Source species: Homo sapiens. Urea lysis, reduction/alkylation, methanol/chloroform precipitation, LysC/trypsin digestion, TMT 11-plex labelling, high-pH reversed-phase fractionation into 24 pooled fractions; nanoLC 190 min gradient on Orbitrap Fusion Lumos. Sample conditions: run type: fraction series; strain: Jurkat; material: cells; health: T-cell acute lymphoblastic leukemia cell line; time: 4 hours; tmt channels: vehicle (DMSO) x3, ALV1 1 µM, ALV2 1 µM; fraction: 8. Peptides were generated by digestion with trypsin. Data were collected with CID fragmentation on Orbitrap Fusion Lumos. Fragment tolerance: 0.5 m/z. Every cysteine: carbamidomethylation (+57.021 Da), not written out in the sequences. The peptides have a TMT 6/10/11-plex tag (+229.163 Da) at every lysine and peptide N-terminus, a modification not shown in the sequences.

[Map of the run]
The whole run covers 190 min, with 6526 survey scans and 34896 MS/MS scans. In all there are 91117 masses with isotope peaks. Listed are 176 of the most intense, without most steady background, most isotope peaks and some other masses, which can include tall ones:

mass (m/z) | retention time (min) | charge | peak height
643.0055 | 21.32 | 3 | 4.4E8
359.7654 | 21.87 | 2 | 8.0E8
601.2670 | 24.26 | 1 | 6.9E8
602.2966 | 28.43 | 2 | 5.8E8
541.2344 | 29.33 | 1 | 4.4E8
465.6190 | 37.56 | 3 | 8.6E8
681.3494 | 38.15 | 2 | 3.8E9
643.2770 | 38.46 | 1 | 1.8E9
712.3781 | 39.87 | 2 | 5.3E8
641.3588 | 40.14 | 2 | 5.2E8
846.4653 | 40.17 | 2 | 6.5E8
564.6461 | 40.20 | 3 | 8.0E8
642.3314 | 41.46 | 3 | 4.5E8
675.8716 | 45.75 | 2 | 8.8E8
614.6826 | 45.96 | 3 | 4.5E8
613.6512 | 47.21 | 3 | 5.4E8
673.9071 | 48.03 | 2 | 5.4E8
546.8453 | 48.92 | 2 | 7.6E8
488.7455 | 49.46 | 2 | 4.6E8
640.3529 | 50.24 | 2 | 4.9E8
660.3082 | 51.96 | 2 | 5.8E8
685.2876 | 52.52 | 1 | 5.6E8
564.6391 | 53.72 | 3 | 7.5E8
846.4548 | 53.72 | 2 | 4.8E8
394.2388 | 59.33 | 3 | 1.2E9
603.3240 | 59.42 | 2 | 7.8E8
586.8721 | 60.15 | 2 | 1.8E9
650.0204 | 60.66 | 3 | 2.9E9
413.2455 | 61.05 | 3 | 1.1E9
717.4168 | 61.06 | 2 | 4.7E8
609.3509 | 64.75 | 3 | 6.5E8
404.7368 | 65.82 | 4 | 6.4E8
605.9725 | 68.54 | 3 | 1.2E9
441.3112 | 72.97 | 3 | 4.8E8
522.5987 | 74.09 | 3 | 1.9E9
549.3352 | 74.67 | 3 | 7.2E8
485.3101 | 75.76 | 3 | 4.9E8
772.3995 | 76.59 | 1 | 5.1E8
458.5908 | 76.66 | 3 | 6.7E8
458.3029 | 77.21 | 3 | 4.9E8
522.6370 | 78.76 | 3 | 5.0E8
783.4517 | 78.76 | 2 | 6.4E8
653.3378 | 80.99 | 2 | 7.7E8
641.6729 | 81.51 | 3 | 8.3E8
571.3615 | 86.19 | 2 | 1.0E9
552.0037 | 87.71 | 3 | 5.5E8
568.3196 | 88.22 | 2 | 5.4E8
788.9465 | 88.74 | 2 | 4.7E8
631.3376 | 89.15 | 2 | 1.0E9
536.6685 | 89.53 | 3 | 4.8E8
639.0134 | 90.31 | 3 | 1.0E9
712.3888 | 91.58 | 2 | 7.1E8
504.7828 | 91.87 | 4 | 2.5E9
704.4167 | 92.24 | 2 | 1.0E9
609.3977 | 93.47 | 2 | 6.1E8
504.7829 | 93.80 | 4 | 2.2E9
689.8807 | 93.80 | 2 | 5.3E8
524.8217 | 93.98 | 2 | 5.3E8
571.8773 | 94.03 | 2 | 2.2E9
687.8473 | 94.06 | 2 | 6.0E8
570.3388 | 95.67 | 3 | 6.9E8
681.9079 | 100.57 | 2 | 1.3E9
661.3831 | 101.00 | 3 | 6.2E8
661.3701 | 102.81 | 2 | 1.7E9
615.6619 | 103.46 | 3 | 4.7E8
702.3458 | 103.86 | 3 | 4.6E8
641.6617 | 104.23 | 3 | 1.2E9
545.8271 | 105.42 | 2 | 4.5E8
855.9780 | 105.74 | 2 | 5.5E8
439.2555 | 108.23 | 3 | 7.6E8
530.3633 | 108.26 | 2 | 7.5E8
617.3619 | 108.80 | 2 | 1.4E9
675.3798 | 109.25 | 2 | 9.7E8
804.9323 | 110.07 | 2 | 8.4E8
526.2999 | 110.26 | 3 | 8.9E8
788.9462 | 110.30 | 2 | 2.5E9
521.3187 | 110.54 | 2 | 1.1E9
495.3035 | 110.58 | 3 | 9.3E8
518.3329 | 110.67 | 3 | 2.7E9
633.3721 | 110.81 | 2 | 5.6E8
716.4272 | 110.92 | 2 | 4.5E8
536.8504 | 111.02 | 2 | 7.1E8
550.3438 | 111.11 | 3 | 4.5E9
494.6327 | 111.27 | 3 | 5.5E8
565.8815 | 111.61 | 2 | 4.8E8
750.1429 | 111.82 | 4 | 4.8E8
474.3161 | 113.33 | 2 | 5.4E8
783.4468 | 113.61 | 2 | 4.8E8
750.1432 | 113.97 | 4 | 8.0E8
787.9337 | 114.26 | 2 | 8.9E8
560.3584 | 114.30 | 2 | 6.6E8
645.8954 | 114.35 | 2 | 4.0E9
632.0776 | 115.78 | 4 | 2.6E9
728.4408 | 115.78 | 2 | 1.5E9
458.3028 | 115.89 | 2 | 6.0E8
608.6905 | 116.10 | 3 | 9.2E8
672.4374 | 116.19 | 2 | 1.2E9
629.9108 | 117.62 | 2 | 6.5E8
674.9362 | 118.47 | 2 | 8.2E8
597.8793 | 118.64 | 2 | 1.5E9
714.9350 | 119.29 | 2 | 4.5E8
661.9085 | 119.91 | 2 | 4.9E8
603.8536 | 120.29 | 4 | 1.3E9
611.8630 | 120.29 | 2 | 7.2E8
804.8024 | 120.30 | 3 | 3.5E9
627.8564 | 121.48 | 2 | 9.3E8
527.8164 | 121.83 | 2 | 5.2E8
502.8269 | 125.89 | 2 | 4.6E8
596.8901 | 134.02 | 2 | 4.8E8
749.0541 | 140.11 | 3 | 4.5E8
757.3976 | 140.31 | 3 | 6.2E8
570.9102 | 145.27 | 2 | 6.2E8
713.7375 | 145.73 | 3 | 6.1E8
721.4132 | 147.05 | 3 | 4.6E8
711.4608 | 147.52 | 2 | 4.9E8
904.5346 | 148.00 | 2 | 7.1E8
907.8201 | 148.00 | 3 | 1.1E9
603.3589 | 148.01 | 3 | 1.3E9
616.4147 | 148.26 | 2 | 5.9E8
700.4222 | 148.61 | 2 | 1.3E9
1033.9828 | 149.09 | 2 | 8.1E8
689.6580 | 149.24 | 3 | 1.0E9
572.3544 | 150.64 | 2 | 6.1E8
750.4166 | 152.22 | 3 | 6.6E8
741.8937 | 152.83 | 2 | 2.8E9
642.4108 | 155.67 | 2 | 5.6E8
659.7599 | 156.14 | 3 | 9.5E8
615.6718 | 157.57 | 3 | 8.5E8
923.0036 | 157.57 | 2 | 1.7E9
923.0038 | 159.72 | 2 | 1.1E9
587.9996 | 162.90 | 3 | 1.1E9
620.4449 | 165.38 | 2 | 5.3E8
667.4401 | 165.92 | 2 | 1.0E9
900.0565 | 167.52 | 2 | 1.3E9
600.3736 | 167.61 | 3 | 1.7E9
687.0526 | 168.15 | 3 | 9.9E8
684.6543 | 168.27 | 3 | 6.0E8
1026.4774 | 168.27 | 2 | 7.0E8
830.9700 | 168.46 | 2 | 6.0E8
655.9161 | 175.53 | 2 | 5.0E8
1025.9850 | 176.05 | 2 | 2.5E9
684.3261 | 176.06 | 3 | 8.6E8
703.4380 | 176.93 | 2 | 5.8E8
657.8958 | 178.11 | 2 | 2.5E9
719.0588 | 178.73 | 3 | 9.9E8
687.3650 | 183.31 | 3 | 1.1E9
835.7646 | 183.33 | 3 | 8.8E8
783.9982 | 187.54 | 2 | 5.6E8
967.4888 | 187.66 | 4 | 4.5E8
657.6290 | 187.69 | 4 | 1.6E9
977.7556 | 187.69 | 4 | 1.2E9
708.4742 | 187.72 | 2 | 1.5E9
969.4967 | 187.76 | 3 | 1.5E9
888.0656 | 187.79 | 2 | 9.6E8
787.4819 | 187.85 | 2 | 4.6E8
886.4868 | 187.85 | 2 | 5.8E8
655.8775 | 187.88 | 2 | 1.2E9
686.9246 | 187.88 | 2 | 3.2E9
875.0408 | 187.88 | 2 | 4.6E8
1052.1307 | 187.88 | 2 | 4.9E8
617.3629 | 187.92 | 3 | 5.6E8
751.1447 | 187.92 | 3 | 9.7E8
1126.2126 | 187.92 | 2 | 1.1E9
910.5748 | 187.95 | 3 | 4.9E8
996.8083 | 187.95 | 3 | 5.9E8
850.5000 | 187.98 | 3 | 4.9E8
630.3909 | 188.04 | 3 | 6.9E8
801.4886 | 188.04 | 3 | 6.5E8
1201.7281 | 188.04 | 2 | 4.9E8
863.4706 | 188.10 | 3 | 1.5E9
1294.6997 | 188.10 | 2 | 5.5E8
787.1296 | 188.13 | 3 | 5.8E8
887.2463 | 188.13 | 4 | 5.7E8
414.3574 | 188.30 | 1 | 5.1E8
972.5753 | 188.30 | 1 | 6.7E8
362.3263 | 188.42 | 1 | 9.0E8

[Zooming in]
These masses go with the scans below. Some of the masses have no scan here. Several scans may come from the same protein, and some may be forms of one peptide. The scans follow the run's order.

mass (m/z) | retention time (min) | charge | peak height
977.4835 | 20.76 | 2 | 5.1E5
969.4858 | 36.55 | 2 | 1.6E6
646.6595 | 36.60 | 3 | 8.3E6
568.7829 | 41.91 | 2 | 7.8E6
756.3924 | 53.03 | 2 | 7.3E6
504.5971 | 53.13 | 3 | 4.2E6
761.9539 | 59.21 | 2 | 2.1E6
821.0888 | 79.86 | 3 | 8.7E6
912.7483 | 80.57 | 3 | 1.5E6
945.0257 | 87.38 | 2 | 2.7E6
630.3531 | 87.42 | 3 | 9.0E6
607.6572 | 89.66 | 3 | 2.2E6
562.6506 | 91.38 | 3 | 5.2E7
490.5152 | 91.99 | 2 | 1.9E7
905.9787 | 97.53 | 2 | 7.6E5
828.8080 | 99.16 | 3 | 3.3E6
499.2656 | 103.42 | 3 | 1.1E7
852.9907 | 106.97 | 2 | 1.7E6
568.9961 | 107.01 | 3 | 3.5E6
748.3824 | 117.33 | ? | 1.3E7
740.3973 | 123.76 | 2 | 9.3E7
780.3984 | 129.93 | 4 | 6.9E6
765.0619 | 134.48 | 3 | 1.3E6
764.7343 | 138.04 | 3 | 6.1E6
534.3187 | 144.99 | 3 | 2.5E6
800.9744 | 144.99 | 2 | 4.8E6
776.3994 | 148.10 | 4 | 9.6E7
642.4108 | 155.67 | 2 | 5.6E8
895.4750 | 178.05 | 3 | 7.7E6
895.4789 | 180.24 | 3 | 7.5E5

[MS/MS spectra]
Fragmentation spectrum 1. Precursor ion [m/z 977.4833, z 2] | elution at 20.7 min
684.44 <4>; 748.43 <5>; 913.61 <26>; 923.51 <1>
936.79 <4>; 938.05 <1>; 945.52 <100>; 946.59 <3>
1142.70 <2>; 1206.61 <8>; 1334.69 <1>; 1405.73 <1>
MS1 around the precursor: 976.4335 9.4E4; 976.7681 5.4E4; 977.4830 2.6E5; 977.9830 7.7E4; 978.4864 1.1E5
Ion assignments: {"b5": 748.43, "y11": 1206.61, "y13": 1405.73}
Candidate: M(ox)TAAQPSETTVGNM(ox)VR
Assignment confidence: 0.60
Also possible: anything else, probability 0.40
Protein: Translation initiation factor eIF2B subunit beta (EIF2B2, P49770), if the peptide is right

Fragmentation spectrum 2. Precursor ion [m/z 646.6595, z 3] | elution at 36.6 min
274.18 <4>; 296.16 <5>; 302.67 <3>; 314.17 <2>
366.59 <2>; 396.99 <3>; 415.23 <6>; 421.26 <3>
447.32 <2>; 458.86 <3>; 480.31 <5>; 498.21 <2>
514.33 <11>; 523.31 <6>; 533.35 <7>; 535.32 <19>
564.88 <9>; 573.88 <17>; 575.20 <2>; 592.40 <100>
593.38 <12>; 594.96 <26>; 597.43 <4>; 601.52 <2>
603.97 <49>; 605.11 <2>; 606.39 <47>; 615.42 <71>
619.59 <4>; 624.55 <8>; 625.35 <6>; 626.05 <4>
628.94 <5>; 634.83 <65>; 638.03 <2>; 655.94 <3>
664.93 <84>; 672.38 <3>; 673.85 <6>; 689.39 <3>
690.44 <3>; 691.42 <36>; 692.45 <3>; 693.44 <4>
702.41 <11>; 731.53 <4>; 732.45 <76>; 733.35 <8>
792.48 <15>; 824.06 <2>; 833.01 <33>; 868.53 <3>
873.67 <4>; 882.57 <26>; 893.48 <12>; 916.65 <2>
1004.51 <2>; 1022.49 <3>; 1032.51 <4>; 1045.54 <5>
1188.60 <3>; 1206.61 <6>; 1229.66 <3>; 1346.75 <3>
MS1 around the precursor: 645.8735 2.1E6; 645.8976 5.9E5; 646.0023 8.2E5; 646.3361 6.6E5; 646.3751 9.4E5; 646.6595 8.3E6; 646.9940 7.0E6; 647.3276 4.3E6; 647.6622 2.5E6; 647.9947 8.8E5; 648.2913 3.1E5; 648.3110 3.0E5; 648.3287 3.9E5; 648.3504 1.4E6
Ion assignments: {"y2": 274.18, "y3": 421.26, "y8^2": 447.32, "b8-H2O^2": 514.33, "b8^2": 523.31, "b3": 533.35, "y4": 535.32, "b9-H2O^2": 564.88, "b9^2": 573.88, "y5": 592.40, "y5 M+1": 593.38, "y11-H2O^2": 594.96, "y11^2": 603.97, "b10-H2O^2": 615.42, "b10^2": 624.55, "b11-H2O^2": 664.93, "b11^2": 673.85, "y6": 691.42, "y6 M+1": 692.45, "b12-H2O^2": 693.44, "b12^2": 702.41, "b5": 732.45, "b5 M+1": 733.35, "y7": 792.48, "b14-H2O^2": 824.06, "b14^2": 833.01, "b15^2": 882.57, "y8": 893.48, "b7": 916.65, "y9-H2O": 1004.51, "y9": 1022.49, "b8": 1045.54, "y11-H2O": 1188.60, "y11": 1206.61, "b10-H2O": 1229.66, "b11": 1346.75}
Candidate: MTAAQPSETTVGNM(ox)VR
Assignment confidence: 0.99
Protein: Translation initiation factor eIF2B subunit beta (EIF2B2, P49770)

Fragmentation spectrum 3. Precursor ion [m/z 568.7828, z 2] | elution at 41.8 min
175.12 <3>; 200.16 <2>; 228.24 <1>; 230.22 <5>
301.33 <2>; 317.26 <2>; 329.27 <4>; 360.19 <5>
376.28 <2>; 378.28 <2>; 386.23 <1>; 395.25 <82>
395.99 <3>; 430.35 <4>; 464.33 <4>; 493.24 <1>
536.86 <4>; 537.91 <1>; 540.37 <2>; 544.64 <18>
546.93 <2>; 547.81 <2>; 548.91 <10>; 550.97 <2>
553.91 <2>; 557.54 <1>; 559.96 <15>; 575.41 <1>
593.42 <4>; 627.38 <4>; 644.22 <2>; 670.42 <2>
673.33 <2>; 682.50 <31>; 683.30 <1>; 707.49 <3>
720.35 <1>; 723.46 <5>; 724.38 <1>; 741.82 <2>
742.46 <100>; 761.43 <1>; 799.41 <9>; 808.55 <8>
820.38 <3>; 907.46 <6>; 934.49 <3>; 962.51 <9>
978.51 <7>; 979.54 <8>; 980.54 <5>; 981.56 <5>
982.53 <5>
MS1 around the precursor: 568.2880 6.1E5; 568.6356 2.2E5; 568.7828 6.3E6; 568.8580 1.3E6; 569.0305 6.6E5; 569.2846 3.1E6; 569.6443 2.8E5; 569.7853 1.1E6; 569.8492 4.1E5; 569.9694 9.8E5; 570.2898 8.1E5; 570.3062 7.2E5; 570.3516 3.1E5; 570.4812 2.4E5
Ion assignments: no assignments
Candidate: unknown

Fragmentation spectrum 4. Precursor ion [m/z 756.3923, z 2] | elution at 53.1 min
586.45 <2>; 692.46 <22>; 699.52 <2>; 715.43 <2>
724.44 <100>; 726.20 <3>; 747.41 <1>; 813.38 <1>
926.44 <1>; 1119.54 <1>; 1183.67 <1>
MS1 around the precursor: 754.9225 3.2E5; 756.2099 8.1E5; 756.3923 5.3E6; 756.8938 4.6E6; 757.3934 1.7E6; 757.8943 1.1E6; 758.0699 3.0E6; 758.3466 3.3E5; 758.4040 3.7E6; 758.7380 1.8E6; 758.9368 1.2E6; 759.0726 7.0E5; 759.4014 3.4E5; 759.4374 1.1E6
Ion assignments: {"b4": 586.45, "b5": 699.52, "y7": 813.38, "y8": 926.44}
Candidate: VASVLGTM(ox)EM(ox)GR
Assignment confidence: 0.90
Protein: Aflatoxin B1 aldehyde reductase member 2 (AKR7A2, O43488)

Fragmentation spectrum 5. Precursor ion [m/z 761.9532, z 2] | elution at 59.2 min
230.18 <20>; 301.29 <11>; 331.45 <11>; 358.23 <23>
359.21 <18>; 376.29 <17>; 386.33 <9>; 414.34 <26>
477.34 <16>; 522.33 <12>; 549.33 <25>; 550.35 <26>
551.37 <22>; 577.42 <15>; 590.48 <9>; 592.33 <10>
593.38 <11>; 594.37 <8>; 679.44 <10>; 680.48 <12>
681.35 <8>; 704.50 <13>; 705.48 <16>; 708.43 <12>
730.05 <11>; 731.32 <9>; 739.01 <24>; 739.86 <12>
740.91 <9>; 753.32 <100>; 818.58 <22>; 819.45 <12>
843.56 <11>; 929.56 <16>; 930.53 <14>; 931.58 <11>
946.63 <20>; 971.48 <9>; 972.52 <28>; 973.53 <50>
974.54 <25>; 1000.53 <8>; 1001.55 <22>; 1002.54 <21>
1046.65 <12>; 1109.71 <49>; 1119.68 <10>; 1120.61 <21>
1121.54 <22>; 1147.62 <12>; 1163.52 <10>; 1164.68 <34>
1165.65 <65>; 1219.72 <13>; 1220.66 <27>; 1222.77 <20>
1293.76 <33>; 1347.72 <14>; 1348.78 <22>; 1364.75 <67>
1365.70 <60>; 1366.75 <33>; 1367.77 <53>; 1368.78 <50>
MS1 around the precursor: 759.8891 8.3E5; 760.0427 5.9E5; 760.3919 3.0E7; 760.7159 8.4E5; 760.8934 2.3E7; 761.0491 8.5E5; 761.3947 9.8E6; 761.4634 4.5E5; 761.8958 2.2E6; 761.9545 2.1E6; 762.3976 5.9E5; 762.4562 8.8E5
Ion assignments: {"b1": 301.29, "y1": 376.29, "a2": 386.33, "b2": 414.34, "y2": 477.34, "a3": 549.33, "b3": 577.42, "y3": 590.48, "y4": 704.50, "b4": 705.48, "prec-H2O^2": 753.32, "y5": 818.58, "y6-NH3": 929.56, "y6": 946.63, "b7": 1046.65, "y7": 1109.71, "b8": 1147.62, "y8": 1222.77}
Candidate: AIYQNNLTK
Assignment confidence: 0.99
Protein: Glutathione reductase, mitochondrial (GSR, P00390)

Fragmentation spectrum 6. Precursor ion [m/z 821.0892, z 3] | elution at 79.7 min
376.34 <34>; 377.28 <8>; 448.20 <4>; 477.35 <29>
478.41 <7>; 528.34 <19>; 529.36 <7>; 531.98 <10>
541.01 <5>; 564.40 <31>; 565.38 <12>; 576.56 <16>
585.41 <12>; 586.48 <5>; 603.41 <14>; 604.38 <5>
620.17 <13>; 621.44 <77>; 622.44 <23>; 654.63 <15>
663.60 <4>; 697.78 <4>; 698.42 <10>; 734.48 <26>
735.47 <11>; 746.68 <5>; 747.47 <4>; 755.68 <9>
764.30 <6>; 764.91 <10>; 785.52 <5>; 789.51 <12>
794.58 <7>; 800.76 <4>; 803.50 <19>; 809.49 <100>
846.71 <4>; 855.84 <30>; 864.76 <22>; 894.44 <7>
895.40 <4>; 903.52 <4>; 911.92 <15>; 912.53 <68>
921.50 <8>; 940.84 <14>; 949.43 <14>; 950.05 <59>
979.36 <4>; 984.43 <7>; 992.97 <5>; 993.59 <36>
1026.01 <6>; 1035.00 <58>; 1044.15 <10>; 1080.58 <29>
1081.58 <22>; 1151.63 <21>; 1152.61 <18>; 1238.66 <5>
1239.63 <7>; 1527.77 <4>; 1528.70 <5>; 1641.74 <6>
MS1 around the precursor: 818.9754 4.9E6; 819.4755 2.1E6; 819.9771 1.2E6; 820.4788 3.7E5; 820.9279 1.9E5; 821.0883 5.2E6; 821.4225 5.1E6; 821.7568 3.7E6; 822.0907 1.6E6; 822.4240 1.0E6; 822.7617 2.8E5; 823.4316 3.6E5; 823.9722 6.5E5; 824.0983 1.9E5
Ion assignments: {"y1": 376.34, "y1 M+1": 377.28, "y2": 477.35, "y2 M+1": 478.41, "y3": 564.40, "y3 M+1": 565.38, "b10^2": 576.56, "y4-H2O or y10-H2O^2": 603.41, "b11^2": 620.17, "y4": 621.44, "y4 M+1": 622.44, "b12-H2O^2": 654.63, "b12^2": 663.60, "y5 or b6": 734.48, "b14-H2O^2": 755.68, "b14^2": 764.30, "y6-H2O": 803.50, "y15^2 or b16^2": 864.76, "b7": 894.44, "b7 M+1": 895.40, "b17-H2O^2": 911.92, "b18^2": 949.43, "b19^2": 992.97, "b9": 1080.58, "b9 M+1": 1081.58, "b10": 1151.63, "b10 M+1": 1152.61, "b11": 1238.66, "b14": 1527.77, "b14 M+1": 1528.70}
Candidate: GSSSSVCSVASSSDISLGSTK
Assignment confidence: 0.99
Protein: E3 ubiquitin-protein ligase HECTD1 (HECTD1, Q9ULT8)

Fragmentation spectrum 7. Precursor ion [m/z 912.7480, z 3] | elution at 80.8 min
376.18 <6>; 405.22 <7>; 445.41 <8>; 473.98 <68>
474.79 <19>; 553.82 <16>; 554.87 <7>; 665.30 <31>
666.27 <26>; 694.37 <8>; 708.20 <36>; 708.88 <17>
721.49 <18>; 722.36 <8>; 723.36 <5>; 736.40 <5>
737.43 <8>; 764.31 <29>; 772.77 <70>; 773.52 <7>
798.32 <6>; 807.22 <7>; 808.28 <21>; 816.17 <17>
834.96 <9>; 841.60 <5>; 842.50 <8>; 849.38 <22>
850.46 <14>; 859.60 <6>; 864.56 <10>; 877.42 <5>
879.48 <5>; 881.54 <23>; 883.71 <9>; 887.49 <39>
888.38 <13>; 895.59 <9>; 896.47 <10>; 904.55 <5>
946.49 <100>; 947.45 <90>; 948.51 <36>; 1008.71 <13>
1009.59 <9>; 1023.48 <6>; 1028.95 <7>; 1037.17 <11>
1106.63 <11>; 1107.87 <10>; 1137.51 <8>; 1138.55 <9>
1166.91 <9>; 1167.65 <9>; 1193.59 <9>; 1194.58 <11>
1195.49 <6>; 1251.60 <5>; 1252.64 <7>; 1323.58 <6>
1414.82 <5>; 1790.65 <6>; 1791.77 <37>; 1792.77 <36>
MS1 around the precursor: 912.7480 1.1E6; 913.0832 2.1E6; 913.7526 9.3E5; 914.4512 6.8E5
Ion assignments: {"y3": 405.22, "b2": 445.41, "y8^2": 473.98, "y9^2": 553.82, "y5": 665.30, "b10^2": 708.20, "b4": 721.49, "b4 M+1": 722.36, "b11^2": 772.77, "b5": 808.28, "b12^2": 816.17, "y7": 849.38, "y7 M+1": 850.46, "b6": 879.48, "y8": 946.49, "y17^2 or b7": 1008.71, "y9": 1106.63, "b8": 1137.51, "b18^2": 1166.91, "y10": 1193.59, "b9": 1251.60, "b10": 1414.82, "b13": 1790.65}
Candidate: SQYLSAEENYESCPPSPYTER
Assignment confidence: 0.99
Protein: Low-density lipoprotein receptor-related protein 6 (LRP6, O75581)

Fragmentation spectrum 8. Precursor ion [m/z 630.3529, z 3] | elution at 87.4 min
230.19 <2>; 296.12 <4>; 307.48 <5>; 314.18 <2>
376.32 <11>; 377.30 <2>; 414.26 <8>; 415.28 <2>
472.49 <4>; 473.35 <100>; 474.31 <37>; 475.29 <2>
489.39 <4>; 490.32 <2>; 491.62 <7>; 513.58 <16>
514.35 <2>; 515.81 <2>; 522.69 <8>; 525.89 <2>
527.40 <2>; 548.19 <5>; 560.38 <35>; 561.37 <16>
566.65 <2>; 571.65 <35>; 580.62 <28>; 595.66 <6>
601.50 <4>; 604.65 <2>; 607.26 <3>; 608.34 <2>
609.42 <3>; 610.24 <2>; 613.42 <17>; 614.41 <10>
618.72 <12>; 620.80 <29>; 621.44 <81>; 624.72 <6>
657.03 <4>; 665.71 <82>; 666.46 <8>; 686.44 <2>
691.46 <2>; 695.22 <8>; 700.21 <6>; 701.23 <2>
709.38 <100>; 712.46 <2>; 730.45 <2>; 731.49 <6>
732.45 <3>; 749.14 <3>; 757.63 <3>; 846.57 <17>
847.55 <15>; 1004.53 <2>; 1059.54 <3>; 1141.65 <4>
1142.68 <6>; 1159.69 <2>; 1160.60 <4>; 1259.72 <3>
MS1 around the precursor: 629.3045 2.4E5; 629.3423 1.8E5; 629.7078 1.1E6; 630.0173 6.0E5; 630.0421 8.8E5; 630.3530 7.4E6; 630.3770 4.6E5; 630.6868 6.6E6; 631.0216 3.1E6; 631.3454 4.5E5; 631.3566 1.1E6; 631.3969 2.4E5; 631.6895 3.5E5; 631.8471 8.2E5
Ion assignments: {"y1": 376.32, "y1 M+1": 377.30, "b2": 414.26, "b2 M+1": 415.28, "b7^2": 472.49, "y2": 473.35, "y2 M+1": 474.31, "y8-H2O^2": 513.58, "y3": 560.38, "y3 M+1": 561.37, "b9^2": 580.62, "y4-H2O": 613.42, "b10-H2O^2": 620.80, "b11^2": 665.71, "y5-H2O": 712.46, "y5": 730.45, "b5": 731.49, "b5 M+1": 732.45, "b13^2": 757.63, "b6": 846.57, "b9": 1159.69}
Candidate: LAPGYDPDTVASPK
Assignment confidence: 0.99
Protein: E3 ubiquitin-protein ligase HECTD1 (HECTD1, Q9ULT8)

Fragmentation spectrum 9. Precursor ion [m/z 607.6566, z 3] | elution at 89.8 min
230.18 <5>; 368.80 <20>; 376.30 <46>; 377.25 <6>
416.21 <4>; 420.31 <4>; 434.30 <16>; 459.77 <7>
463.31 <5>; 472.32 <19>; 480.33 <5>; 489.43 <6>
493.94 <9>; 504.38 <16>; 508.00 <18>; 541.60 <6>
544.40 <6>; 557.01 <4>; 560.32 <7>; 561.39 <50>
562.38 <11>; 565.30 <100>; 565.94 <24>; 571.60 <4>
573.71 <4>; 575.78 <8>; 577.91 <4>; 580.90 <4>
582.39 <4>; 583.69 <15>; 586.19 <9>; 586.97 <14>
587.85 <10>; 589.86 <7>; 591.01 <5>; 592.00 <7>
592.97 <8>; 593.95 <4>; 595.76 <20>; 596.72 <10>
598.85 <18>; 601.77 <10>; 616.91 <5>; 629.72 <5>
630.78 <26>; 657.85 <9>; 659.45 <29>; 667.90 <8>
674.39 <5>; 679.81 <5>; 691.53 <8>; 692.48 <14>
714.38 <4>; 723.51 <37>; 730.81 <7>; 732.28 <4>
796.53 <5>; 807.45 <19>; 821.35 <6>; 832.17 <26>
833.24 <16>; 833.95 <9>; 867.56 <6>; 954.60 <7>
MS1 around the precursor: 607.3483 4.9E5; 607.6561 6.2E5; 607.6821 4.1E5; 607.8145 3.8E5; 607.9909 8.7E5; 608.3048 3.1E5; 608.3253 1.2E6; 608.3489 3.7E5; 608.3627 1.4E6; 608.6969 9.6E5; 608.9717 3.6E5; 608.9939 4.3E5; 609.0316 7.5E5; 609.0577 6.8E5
Ion assignments: {"b4^2": 368.80, "y1": 376.30, "y1 M+1": 377.25, "b5^2": 434.30, "b2": 480.33, "y2": 504.38, "b6^2": 508.00, "y3-NH3": 544.40, "y3": 561.39, "y3 M+1": 562.38, "b7^2": 565.30, "prec-H2O^3": 601.77, "b8^2": 630.78, "b9^2": 659.45, "y4-H2O": 674.39, "y4": 692.48, "b10^2": 723.51, "y5": 807.45, "b5": 867.56, "y6": 954.60}
Candidate: HLQQMFDMGQK
Assignment confidence: 0.99
Protein: Hydroxylysine kinase (HYKK, A2RU49)

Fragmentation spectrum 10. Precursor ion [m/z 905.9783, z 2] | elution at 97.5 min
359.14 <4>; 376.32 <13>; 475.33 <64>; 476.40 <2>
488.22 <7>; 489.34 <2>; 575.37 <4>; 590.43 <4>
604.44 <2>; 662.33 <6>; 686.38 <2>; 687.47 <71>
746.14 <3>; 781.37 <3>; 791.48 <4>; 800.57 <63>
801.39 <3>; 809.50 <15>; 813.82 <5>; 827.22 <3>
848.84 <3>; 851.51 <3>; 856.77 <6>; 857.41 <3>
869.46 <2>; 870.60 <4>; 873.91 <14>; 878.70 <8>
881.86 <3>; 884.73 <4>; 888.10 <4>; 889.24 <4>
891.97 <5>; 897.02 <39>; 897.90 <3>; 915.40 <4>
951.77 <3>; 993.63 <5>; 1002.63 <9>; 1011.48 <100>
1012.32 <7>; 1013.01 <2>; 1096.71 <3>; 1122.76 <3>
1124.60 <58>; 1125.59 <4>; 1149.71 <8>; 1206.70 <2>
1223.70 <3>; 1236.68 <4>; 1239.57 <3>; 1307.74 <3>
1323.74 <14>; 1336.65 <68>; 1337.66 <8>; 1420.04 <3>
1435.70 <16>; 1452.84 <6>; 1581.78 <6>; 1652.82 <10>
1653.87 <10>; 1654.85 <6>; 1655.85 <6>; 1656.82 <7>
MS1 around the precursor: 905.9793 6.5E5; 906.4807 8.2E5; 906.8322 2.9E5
Ion assignments: {"y1": 376.32, "y2": 475.33, "y2 M+1": 476.40, "b2": 488.22, "b2 M+1": 489.34, "b3": 575.37, "y3": 590.43, "b4": 662.33, "y4": 687.47, "a5": 781.37, "b5-H2O": 791.48, "y5": 800.57, "y5 M+1": 801.39, "b5": 809.50, "prec-H2O^2": 897.02, "b7-H2O": 993.63, "y7": 1002.63, "b7": 1011.48, "b7 M+1": 1012.32, "b8": 1124.60, "b8 M+1": 1125.59, "y8": 1149.71, "y9": 1236.68, "y10": 1323.74, "b10": 1336.65, "b10 M+1": 1337.66, "b11": 1435.70, "y11": 1452.84}
Candidate: EESSFSDIPDVK
Assignment confidence: 0.99
Protein: Volume-regulated anion channel subunit LRRC8D (LRRC8D, Q7L1W4)

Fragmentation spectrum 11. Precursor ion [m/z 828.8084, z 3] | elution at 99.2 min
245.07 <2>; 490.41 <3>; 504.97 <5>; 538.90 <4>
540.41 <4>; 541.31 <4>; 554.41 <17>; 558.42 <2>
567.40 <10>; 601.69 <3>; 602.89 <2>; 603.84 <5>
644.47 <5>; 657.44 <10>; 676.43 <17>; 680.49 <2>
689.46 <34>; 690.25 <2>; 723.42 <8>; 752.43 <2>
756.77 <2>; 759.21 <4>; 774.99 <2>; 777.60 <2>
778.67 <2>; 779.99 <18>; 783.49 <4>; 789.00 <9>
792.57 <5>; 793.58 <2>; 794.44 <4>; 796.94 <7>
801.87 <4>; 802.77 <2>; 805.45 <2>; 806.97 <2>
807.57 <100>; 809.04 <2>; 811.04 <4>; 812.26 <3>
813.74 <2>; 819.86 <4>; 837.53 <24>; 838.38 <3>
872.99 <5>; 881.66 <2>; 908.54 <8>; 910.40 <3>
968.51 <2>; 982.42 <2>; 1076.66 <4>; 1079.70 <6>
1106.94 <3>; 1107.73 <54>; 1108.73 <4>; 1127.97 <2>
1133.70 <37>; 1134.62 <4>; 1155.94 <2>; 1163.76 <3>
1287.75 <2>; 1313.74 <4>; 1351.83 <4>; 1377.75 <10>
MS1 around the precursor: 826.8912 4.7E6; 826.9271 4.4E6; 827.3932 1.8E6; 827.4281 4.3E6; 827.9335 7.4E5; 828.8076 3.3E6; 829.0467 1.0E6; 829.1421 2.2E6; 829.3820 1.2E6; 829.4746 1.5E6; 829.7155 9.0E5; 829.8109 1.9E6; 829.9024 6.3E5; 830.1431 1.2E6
Ion assignments: {"b9^2": 504.97, "b10^2": 554.41, "y12^2": 567.40, "b12^2": 676.43, "y14^2": 689.46, "y8-NH3": 723.42, "b14-H2O^2": 779.99, "b6": 783.49, "b14^2": 789.00, "y9": 837.53, "y9 M+1": 838.38, "b16^2": 872.99, "y10": 908.54, "a10": 1079.70, "b10": 1107.73, "b10 M+1": 1108.73, "y12": 1133.70, "y12 M+1": 1134.62, "b12": 1351.83, "y14": 1377.75}
Candidate: AAGR(me2)GIPAGVPM(ox)PQAPAGLAGPVR
Assignment confidence: 0.35
Also possible: anything else, probability 0.65
Protein: Small nuclear ribonucleoprotein-associated proteins B and B' (SNRPB, P14678), if the peptide is right

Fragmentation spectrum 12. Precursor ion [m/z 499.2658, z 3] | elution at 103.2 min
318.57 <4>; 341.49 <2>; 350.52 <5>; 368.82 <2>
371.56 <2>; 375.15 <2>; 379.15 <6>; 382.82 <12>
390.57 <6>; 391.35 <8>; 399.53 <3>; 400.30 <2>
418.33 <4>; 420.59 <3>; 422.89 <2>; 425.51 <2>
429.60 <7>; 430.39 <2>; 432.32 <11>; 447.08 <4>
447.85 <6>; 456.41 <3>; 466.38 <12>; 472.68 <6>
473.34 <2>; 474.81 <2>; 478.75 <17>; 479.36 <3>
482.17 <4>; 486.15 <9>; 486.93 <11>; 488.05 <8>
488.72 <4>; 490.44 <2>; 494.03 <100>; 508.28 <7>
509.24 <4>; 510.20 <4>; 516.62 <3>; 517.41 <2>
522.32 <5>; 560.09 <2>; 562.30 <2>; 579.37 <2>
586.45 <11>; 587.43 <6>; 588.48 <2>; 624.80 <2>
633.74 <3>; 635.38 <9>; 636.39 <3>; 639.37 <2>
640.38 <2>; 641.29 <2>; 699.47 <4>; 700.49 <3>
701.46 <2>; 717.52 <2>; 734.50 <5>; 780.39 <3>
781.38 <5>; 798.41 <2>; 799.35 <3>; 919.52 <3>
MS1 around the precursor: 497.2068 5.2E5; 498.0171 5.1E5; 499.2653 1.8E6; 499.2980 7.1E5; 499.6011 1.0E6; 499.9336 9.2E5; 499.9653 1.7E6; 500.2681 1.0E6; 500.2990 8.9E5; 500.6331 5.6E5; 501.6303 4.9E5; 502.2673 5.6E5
Ion assignments: {"y3": 379.15, "y4": 508.28, "b4": 586.45, "b5": 699.47}
Candidate: VASVLGTMEM(ox)GR
Assignment confidence: 0.95
Protein: Aflatoxin B1 aldehyde reductase member 2 (AKR7A2, O43488)

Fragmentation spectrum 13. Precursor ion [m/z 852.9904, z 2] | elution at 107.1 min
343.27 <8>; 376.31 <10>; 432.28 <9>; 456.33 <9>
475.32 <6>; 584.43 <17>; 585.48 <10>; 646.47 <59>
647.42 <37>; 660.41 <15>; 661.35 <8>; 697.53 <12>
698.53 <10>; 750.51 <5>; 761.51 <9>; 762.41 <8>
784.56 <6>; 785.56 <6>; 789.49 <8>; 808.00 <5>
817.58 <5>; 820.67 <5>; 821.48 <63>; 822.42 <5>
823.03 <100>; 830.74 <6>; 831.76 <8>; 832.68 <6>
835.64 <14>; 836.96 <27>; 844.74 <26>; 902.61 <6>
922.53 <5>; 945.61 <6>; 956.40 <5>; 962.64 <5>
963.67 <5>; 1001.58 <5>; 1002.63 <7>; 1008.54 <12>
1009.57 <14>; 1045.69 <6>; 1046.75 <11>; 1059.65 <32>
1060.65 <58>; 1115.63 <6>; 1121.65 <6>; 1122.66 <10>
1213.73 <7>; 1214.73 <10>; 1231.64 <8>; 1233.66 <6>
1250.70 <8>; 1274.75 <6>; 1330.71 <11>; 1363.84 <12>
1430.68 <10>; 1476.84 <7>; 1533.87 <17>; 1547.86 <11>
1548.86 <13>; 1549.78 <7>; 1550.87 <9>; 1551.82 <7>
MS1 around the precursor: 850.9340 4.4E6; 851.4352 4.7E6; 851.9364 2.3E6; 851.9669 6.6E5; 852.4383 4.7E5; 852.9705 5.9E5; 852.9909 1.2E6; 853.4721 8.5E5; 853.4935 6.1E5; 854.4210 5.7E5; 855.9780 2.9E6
Ion assignments: {"b1": 343.27, "y1": 376.31, "b2": 456.33, "y2": 475.32, "b3": 584.43, "y4": 646.47, "b4": 697.53, "y5": 761.51, "b5": 784.56, "y7": 1008.54, "b7": 1059.65, "y8": 1121.65, "b9-NH3": 1213.73, "y9-H2O": 1231.64}
Candidate: LLQLSCN(deam)GNVK
Assignment confidence: 0.98
Protein: E3 ubiquitin-protein ligase HECTD1 (HECTD1, Q9ULT8)

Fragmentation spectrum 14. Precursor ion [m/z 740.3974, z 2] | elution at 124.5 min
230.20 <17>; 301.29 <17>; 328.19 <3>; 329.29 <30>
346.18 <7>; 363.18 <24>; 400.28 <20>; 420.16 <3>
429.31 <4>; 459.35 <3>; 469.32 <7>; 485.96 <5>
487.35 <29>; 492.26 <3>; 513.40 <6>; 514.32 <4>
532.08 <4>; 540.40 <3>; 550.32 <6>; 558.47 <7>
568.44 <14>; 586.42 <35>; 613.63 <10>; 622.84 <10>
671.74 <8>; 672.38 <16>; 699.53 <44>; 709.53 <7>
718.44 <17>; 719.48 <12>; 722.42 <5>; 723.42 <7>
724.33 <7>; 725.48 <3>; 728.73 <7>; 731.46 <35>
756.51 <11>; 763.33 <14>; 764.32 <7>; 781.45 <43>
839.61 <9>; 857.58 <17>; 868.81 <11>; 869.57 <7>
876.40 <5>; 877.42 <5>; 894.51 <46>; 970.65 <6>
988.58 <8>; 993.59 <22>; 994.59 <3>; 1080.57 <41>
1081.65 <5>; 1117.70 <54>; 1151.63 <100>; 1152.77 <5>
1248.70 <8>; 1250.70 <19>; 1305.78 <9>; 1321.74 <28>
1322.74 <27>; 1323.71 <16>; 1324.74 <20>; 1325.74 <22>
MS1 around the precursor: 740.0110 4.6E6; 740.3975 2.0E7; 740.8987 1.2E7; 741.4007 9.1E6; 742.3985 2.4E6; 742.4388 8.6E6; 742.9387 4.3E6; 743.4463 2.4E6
Relative to scan 12, this peptide measures about 16.00 Da lighter. The peaks in common include scan 12's b4 and b5. Shifted by that mass: that scan's y3 to 363.18, y4 to 492.26.
Ion assignments: {"a1": 301.29, "b1": 329.29, "y3-NH3": 346.18, "y3": 363.18, "b2": 400.28, "a3": 459.35, "b3-H2O": 469.32, "b3": 487.35, "y4": 492.26, "a4": 558.47, "b4-H2O": 568.44, "b4": 586.42, "b5": 699.53, "y6": 724.33, "y6 M+1": 725.48, "prec-H2O^2": 731.46, "b6": 756.51, "y7-H2O": 763.33, "y7": 781.45, "b7-H2O": 839.61, "b7": 857.58, "y8-H2O": 876.40, "y8-NH3": 877.42, "y8": 894.51, "b8-H2O": 970.65, "b8": 988.58, "y9": 993.59, "y9 M+1": 994.59, "y10": 1080.57, "y10 M+1": 1081.65, "b9": 1117.70, "y11": 1151.63, "y11 M+1": 1152.77, "b10": 1248.70, "b11": 1305.78}
Candidate: VASVLGTMEMGR
Assignment confidence: 0.99
Protein: Aflatoxin B1 aldehyde reductase member 2 (AKR7A2, O43488)

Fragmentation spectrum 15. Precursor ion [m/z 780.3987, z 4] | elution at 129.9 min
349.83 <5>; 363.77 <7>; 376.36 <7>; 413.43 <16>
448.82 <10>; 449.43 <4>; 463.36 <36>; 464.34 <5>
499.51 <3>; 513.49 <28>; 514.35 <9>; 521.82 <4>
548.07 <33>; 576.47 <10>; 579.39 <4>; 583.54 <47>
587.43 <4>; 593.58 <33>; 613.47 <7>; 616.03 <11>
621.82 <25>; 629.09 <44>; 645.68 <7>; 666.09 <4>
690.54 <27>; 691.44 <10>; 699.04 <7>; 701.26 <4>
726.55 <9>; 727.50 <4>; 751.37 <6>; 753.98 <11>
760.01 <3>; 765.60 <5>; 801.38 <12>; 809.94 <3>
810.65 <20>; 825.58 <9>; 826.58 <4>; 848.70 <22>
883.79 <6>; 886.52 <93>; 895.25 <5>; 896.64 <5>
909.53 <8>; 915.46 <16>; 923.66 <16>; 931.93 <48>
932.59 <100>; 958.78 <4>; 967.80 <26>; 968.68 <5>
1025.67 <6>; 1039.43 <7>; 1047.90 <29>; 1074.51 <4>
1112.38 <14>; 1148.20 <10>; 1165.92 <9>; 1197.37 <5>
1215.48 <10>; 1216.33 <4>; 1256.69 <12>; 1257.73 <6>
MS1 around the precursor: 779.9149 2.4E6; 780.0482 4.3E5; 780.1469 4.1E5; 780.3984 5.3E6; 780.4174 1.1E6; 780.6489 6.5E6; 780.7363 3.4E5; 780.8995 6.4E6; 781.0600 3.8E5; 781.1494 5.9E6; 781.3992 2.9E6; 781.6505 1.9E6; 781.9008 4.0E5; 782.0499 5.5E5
Ion assignments: {"b4^2": 363.77, "y1": 376.36, "b5^2": 413.43, "b6^2": 448.82, "y2": 463.36, "y2 M+1": 464.34, "b7^2": 513.49, "y3": 576.47, "b8^2": 593.58, "b3": 613.47, "y14^3": 621.82, "b9^2": 629.09, "y10^2": 666.09, "y4": 690.54, "y4 M+1": 691.44, "b4": 726.55, "b4 M+1": 727.50, "b17^3": 753.98, "y12^2": 809.94, "b5": 825.58, "b5 M+1": 826.58, "b20^3": 848.70, "y13^2": 883.79, "b13^2": 895.25, "b6": 896.64, "b14^2": 923.66, "y14^2": 931.93, "y15^2": 967.80, "b7": 1025.67, "y16^2 or b16-H2O^2": 1047.90, "y17^2": 1112.38, "b18^2": 1165.92, "y19^2": 1197.37, "b19^2": 1215.48, "b9": 1256.69, "b9 M+1": 1257.73}
Candidate: FHVIVAECAPFCQGHEM(ox)AVNLSK
Assignment confidence: 0.99
Protein: Translation initiation factor eIF2B subunit beta (EIF2B2, P49770)

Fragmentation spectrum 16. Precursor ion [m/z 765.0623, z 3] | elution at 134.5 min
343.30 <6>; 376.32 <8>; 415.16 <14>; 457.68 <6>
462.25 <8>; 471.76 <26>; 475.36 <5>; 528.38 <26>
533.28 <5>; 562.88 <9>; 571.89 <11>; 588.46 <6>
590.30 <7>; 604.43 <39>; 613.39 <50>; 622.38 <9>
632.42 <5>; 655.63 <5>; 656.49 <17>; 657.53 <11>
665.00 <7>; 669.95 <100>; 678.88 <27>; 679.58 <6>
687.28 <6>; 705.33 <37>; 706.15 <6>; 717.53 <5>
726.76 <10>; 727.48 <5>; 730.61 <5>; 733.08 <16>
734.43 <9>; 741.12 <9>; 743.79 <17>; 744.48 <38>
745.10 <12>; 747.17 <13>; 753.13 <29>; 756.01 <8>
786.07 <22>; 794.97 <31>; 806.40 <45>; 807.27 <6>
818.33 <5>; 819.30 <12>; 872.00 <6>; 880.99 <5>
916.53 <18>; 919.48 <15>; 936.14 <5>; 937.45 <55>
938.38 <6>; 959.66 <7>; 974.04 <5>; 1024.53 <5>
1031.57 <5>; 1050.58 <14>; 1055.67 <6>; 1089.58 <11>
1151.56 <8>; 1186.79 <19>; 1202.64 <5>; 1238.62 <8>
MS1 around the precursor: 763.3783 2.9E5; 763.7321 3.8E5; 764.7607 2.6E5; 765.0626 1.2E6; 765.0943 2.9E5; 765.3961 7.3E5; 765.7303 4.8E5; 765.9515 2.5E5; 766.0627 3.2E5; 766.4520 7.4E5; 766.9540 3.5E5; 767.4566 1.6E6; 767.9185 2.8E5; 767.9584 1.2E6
Ion assignments: {"b5^2": 415.16, "y4": 462.25, "b6^2": 471.76, "b7^2": 528.38, "y5": 533.28, "b8^2": 571.89, "y6": 590.30, "b9-H2O^2": 613.39, "b9^2": 622.38, "b10-H2O^2": 669.95, "b10^2": 678.88, "y7-H2O": 687.28, "y7": 705.33, "y7 M+1": 706.15, "y14^2": 733.08, "b11^2": 744.48, "b12-H2O^2": 786.07, "b12^2": 794.97, "y8": 806.40, "y8 M+1": 807.27, "b14^2": 880.99, "b15^2": 916.53, "y9": 937.45, "y9 M+1": 938.38, "b16^2": 974.04, "b17^2": 1024.53, "y10": 1050.58, "b7": 1055.67, "y11": 1151.56, "y12": 1238.62}
Candidate: YGHELLISTLMTN(deam)GADTAR
Assignment confidence: 0.98
Protein: Serine/threonine-protein phosphatase 6 regulatory ankyrin repeat subunit C (ANKRD52, Q8NB46)

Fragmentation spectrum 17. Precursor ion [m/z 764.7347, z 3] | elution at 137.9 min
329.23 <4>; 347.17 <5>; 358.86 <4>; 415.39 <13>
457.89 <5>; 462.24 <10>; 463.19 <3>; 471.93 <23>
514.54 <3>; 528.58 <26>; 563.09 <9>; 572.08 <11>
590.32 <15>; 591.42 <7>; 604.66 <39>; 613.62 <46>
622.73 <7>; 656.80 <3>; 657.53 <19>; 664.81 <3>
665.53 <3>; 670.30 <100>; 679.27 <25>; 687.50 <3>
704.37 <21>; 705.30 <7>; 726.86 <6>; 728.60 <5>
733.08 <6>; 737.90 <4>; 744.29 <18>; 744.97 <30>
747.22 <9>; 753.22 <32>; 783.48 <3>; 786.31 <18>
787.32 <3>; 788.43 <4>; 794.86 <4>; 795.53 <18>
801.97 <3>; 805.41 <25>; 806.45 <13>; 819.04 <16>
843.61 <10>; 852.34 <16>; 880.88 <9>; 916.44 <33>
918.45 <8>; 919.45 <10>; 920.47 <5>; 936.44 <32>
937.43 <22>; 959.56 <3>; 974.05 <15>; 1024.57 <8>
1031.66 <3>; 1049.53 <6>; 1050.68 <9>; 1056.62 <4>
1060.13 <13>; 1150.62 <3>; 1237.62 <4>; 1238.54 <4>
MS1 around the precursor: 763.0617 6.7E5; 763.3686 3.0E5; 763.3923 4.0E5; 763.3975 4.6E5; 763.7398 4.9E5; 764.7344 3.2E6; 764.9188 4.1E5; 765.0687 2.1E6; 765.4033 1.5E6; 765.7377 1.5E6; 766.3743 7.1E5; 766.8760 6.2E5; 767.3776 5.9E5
Compared with scan 16, this peptide measures about 0.98 Da lighter. Shared peaks include that scan's b7^2, b8^2, b10^2, b11^2, b14^2, b15^2, y4 and y6.
Ion assignments: {"y3-H2O": 329.23, "y3": 347.17, "b4^2": 358.86, "b5^2": 415.39, "y4": 462.24, "y4 M+1": 463.19, "b6^2": 471.93, "b7^2": 528.58, "b8^2": 572.08, "y6": 590.32, "y6 M+1": 591.42, "b9-H2O^2": 613.62, "b10^2": 679.27, "y7": 704.37, "y7 M+1": 705.30, "b11^2": 744.29, "y8-NH3": 788.43, "y8": 805.41, "y8 M+1": 806.45, "b13^2": 852.34, "b14^2": 880.88, "b15^2": 916.44, "y9-H2O": 918.45, "y9-NH3": 919.45, "y9-NH3 M+1": 920.47, "y9": 936.44, "y9 M+1": 937.43, "y10": 1049.53, "b18-H2O^2": 1050.68, "y11": 1150.62, "y12": 1237.62, "y12 M+1": 1238.54}
Candidate: YGHELLISTLMTNGADTAR
Assignment confidence: 0.99
Protein: Serine/threonine-protein phosphatase 6 regulatory ankyrin repeat subunit C (ANKRD52, Q8NB46)

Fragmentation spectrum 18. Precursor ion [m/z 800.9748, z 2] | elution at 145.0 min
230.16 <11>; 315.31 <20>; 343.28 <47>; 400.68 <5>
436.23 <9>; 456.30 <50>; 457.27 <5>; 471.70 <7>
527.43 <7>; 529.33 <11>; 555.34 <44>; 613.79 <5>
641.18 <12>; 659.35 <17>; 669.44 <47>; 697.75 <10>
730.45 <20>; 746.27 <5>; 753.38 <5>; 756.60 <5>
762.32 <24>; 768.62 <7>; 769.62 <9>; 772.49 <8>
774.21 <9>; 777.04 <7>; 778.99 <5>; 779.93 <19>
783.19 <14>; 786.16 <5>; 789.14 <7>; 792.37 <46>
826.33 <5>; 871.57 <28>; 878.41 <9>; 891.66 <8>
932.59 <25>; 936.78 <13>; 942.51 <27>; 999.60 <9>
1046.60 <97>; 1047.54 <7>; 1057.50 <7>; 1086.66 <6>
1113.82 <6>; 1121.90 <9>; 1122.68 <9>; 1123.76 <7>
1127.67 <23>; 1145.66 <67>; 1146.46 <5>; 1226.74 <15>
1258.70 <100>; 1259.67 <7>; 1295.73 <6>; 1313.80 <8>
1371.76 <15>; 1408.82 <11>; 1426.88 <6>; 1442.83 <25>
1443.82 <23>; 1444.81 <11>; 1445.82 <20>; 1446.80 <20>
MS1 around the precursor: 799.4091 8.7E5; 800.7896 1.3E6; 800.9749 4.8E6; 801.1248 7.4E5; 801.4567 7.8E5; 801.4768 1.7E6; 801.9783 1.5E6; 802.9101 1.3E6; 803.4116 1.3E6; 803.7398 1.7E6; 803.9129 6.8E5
Ion assignments: {"a1": 315.31, "b1": 343.28, "b2": 456.30, "a3": 527.43, "b3": 555.34, "y6": 659.35, "b4": 669.44, "y7": 730.45, "a5": 772.49, "prec-H2O^2": 792.37, "b6": 871.57, "y9": 932.59, "b7": 942.51, "b8": 999.60, "y10": 1046.60, "y10 M+1": 1047.54, "b9": 1127.67, "y11": 1145.66, "y11 M+1": 1146.46, "b10": 1226.74, "y12": 1258.70, "y12 M+1": 1259.67, "b11-H2O": 1295.73, "b11": 1313.80, "b12-H2O": 1408.82, "b12": 1426.88}
Candidate: ILVNMAAGQVSIR
Assignment confidence: 0.99
Protein: 3-oxoacyl-[acyl-carrier-protein] synthase, mitochondrial (OXSM, Q9NWU1)

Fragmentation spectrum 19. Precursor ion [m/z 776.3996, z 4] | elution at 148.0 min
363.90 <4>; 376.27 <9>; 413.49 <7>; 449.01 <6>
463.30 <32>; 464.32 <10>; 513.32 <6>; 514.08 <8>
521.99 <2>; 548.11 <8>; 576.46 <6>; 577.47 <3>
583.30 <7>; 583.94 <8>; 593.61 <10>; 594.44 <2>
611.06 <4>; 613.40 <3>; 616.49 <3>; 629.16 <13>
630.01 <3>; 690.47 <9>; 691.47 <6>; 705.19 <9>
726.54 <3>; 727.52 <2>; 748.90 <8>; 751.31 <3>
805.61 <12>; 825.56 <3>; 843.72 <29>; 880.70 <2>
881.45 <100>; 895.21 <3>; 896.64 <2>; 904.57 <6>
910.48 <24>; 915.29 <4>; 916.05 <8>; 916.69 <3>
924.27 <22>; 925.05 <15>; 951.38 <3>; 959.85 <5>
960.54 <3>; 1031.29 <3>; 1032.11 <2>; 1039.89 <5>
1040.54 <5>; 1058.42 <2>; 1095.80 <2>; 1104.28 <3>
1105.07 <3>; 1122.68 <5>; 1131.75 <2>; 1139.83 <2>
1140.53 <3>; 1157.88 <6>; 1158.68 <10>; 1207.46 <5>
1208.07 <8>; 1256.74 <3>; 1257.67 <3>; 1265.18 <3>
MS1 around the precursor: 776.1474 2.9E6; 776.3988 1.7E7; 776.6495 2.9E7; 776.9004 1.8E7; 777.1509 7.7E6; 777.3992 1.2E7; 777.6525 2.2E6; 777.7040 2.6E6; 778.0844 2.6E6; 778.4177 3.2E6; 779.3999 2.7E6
Compared with scan 15, the neutral mass is about 16.00 Da lighter. The peaks in common include that scan's b6, b7^2, b8^2, b9, y1, y2, y3 and y4. Shifted by that mass, divided by the ion's charge: scan 15's y14^2 to 924.27.
Ion assignments: {"y1": 376.27, "y2": 463.30, "y2 M+1": 464.32, "b7^2": 513.32, "y3": 576.46, "y3 M+1": 577.47, "y13^3": 583.94, "b8^2": 593.61, "b3": 613.40, "b9^2 or y9^2": 629.16, "y4": 690.47, "b4": 726.54, "b4 M+1": 727.52, "b5": 825.56, "b6": 896.64, "y14^2": 924.27, "b9": 1256.74, "y9": 1257.67}
Candidate: FHVIVAECAPFCQGHEMAVNLSK
Assignment confidence: 0.99
Protein: Translation initiation factor eIF2B subunit beta (EIF2B2, P49770)

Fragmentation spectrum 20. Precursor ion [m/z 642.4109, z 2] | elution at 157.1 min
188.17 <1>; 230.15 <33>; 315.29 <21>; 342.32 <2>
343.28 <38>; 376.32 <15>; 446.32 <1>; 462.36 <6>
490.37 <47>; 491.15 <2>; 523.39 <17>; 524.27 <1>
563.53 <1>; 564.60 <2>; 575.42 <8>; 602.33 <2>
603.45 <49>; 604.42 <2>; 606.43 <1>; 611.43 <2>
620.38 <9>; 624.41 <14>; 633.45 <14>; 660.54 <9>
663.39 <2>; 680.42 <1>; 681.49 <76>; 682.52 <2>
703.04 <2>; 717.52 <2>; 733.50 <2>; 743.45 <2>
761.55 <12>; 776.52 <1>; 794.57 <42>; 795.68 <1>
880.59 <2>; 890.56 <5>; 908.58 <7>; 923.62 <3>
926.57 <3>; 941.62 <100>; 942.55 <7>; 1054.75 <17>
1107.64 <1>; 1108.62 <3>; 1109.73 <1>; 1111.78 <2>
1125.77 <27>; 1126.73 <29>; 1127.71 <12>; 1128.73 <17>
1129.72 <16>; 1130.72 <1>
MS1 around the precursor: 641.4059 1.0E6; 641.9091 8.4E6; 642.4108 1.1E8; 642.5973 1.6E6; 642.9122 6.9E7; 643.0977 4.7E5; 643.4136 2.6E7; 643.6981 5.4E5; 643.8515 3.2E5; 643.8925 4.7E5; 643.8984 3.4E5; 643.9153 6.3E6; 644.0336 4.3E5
Ion assignments: {"a1": 315.29, "b1": 343.28, "y1": 376.32, "a2": 462.36, "b2": 490.37, "y2": 523.39, "y2 M+1": 524.27, "a3": 575.42, "b3": 603.45, "b3 M+1": 604.42, "y3": 624.41, "prec-H2O^2": 633.45, "b4": 660.54, "y4-H2O": 663.39, "y4": 681.49, "y4 M+1": 682.52, "b5-H2O": 743.45, "b5": 761.55, "y5-H2O": 776.52, "y5": 794.57, "y5 M+1": 795.68, "a6": 880.59, "b6-H2O": 890.56, "b6": 908.58, "y6-H2O": 923.62, "y6": 941.62, "y6 M+1": 942.55}
Candidate: IFIGTFK
Assignment confidence: 0.99
Protein: Small nuclear ribonucleoprotein-associated proteins B and B' (SNRPB, P14678) (or a close relative)

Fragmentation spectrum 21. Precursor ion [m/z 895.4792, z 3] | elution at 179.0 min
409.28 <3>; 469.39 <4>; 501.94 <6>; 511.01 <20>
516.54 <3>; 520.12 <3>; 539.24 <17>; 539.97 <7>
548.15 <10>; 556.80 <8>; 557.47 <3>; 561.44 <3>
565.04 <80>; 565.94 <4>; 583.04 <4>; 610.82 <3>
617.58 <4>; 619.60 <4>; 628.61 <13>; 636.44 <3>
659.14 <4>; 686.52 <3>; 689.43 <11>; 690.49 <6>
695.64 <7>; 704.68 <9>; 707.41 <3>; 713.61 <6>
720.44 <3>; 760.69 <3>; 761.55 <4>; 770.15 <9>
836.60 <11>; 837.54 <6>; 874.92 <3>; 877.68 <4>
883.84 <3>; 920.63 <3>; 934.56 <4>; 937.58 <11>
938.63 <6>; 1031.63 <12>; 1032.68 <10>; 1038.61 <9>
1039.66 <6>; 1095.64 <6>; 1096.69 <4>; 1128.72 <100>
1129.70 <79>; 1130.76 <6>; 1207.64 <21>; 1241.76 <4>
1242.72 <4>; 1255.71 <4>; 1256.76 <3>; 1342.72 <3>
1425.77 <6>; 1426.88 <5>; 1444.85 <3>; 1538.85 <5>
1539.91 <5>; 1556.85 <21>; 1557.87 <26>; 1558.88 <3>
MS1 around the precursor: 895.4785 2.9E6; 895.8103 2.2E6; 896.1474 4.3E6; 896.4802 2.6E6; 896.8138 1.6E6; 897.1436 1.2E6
Ion assignments: {"y3": 409.28, "b3": 561.44, "y11^2": 565.04, "b9^2": 628.61, "y5": 636.44, "b4": 689.43, "y6": 707.41, "b12-H2O^2": 770.15, "b5": 836.60, "b5 M+1": 837.54, "y8": 877.68, "b6-NH3": 920.63, "y9": 934.56, "b6": 937.58, "b6 M+1": 938.63, "y10": 1031.63, "b7": 1038.61, "b7 M+1": 1039.66, "b8": 1095.64, "b8 M+1": 1096.69, "y11": 1128.72, "y11 M+1": 1129.70, "y12": 1241.76, "b11-H2O": 1425.77, "b11-H2O M+1": 1426.88, "b12-H2O": 1538.85, "b12-H2O M+1": 1539.91, "b12": 1556.85}
Candidate: AFLQFTTGCSTLPPGGLANLHPR
Assignment confidence: 0.99
Protein: E3 ubiquitin-protein ligase HECTD1 (HECTD1, Q9ULT8)

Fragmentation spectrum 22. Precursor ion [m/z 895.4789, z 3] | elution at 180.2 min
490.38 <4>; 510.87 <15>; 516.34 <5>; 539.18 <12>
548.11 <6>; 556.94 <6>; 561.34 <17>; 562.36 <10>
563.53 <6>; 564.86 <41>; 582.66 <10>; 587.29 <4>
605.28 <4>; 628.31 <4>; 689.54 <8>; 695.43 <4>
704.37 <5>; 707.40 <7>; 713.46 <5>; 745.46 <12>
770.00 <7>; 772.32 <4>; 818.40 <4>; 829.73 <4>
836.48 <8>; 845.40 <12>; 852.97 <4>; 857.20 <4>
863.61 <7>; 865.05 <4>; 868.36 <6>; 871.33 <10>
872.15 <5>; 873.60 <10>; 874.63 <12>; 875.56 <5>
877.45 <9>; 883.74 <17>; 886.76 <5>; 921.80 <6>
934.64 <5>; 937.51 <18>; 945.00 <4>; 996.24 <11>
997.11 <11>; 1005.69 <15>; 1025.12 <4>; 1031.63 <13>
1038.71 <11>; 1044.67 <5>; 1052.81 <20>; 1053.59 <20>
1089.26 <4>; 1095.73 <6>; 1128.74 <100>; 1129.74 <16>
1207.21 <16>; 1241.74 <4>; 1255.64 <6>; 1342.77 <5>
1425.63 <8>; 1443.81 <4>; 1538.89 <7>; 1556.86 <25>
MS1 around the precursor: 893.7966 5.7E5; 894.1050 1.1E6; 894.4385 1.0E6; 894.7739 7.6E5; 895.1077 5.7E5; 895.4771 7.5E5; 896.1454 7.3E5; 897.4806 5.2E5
The same precursor as scan 21. Shared peaks include scan 21's b12, y6, y8, y9, y10, y11, y11^2 and y12.
Ion assignments: {"y10^2": 516.34, "b3": 561.34, "y11^2": 564.86, "b4": 689.54, "y6": 707.40, "b11-H2O^2": 713.46, "b12-H2O^2": 770.00, "b5": 836.48, "y17^2": 874.63, "y8": 877.45, "y9": 934.64, "b6": 937.51, "b18^2": 1025.12, "y10": 1031.63, "b7": 1038.71, "b8": 1095.73, "y11": 1128.74, "y11 M+1": 1129.74, "b21^2": 1207.21, "y12": 1241.74, "b9": 1255.64, "b11": 1443.81, "b12-H2O": 1538.89, "b12": 1556.86}
Candidate: AFLQFTTGCSTLPPGGLANLHPR
Assignment confidence: 0.99
Protein: E3 ubiquitin-protein ligase HECTD1 (HECTD1, Q9ULT8)

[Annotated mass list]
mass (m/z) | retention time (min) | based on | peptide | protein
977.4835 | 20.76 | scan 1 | M(ox)TAAQPSETTVGNM(ox)VR (uncertain) | EIF2B2, if the peptide is right
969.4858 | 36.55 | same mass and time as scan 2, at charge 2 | MTAAQPSETTVGNM(ox)VR | EIF2B2
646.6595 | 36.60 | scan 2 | MTAAQPSETTVGNM(ox)VR | EIF2B2
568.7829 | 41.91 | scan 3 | not assigned | -
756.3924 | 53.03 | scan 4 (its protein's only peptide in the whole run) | VASVLGTM(ox)EM(ox)GR | AKR7A2 (rests on one peptide)
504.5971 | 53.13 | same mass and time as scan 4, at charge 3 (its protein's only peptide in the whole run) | VASVLGTM(ox)EM(ox)GR | AKR7A2 (rests on one peptide)
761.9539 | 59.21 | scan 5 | AIYQNNLTK | GSR
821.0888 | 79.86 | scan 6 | GSSSSVCSVASSSDISLGSTK | HECTD1
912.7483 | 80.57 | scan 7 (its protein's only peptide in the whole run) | SQYLSAEENYESCPPSPYTER | LRP6 (rests on one peptide)
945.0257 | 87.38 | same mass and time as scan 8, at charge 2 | LAPGYDPDTVASPK | HECTD1
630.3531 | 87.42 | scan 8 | LAPGYDPDTVASPK | HECTD1
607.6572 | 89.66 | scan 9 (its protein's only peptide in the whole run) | HLQQMFDMGQK | HYKK (rests on one peptide)
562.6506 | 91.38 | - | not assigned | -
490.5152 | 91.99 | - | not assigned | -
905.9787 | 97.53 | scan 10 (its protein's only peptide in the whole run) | EESSFSDIPDVK | LRRC8D (rests on one peptide)
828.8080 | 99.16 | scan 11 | AAGR(me2)GIPAGVPM(ox)PQAPAGLAGPVR (only a guess) | SNRPB, if the peptide is right
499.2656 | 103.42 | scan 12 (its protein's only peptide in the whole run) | VASVLGTMEM(ox)GR | AKR7A2 (rests on one peptide)
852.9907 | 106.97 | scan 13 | LLQLSCN(deam)GNVK | HECTD1
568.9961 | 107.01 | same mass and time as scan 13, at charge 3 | LLQLSCN(deam)GNVK | HECTD1
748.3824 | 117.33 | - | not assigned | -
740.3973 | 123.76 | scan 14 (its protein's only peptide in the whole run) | VASVLGTMEMGR | AKR7A2 (rests on one peptide)
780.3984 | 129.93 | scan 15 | FHVIVAECAPFCQGHEM(ox)AVNLSK | EIF2B2
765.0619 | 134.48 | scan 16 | YGHELLISTLMTN(deam)GADTAR | ANKRD52
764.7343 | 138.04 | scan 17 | YGHELLISTLMTNGADTAR | ANKRD52
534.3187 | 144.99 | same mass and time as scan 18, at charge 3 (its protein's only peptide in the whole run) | ILVNMAAGQVSIR | OXSM (rests on one peptide)
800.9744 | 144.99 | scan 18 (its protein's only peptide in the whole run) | ILVNMAAGQVSIR | OXSM (rests on one peptide)
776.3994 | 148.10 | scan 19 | FHVIVAECAPFCQGHEMAVNLSK | EIF2B2
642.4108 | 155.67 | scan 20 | IFIGTFK | SNRPB (or a close relative)
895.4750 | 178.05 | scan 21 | AFLQFTTGCSTLPPGGLANLHPR | HECTD1
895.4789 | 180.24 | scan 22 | AFLQFTTGCSTLPPGGLANLHPR | HECTD1

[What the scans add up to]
- Scans 2, 15 and 19: 2 peptides of Translation initiation factor eIF2B subunit beta (EIF2B2, P49770). These scans cover residues 68-83 and 187-209 of its 351 residues. Scan 1 may belong here too.
- Scans 6, 8, 13, 21 and 22: 4 peptides of E3 ubiquitin-protein ligase HECTD1 (HECTD1, Q9ULT8). These scans cover residues 1334-1347, 1383-1403, 1850-1860 and 2537-2559 of its 2610 residues.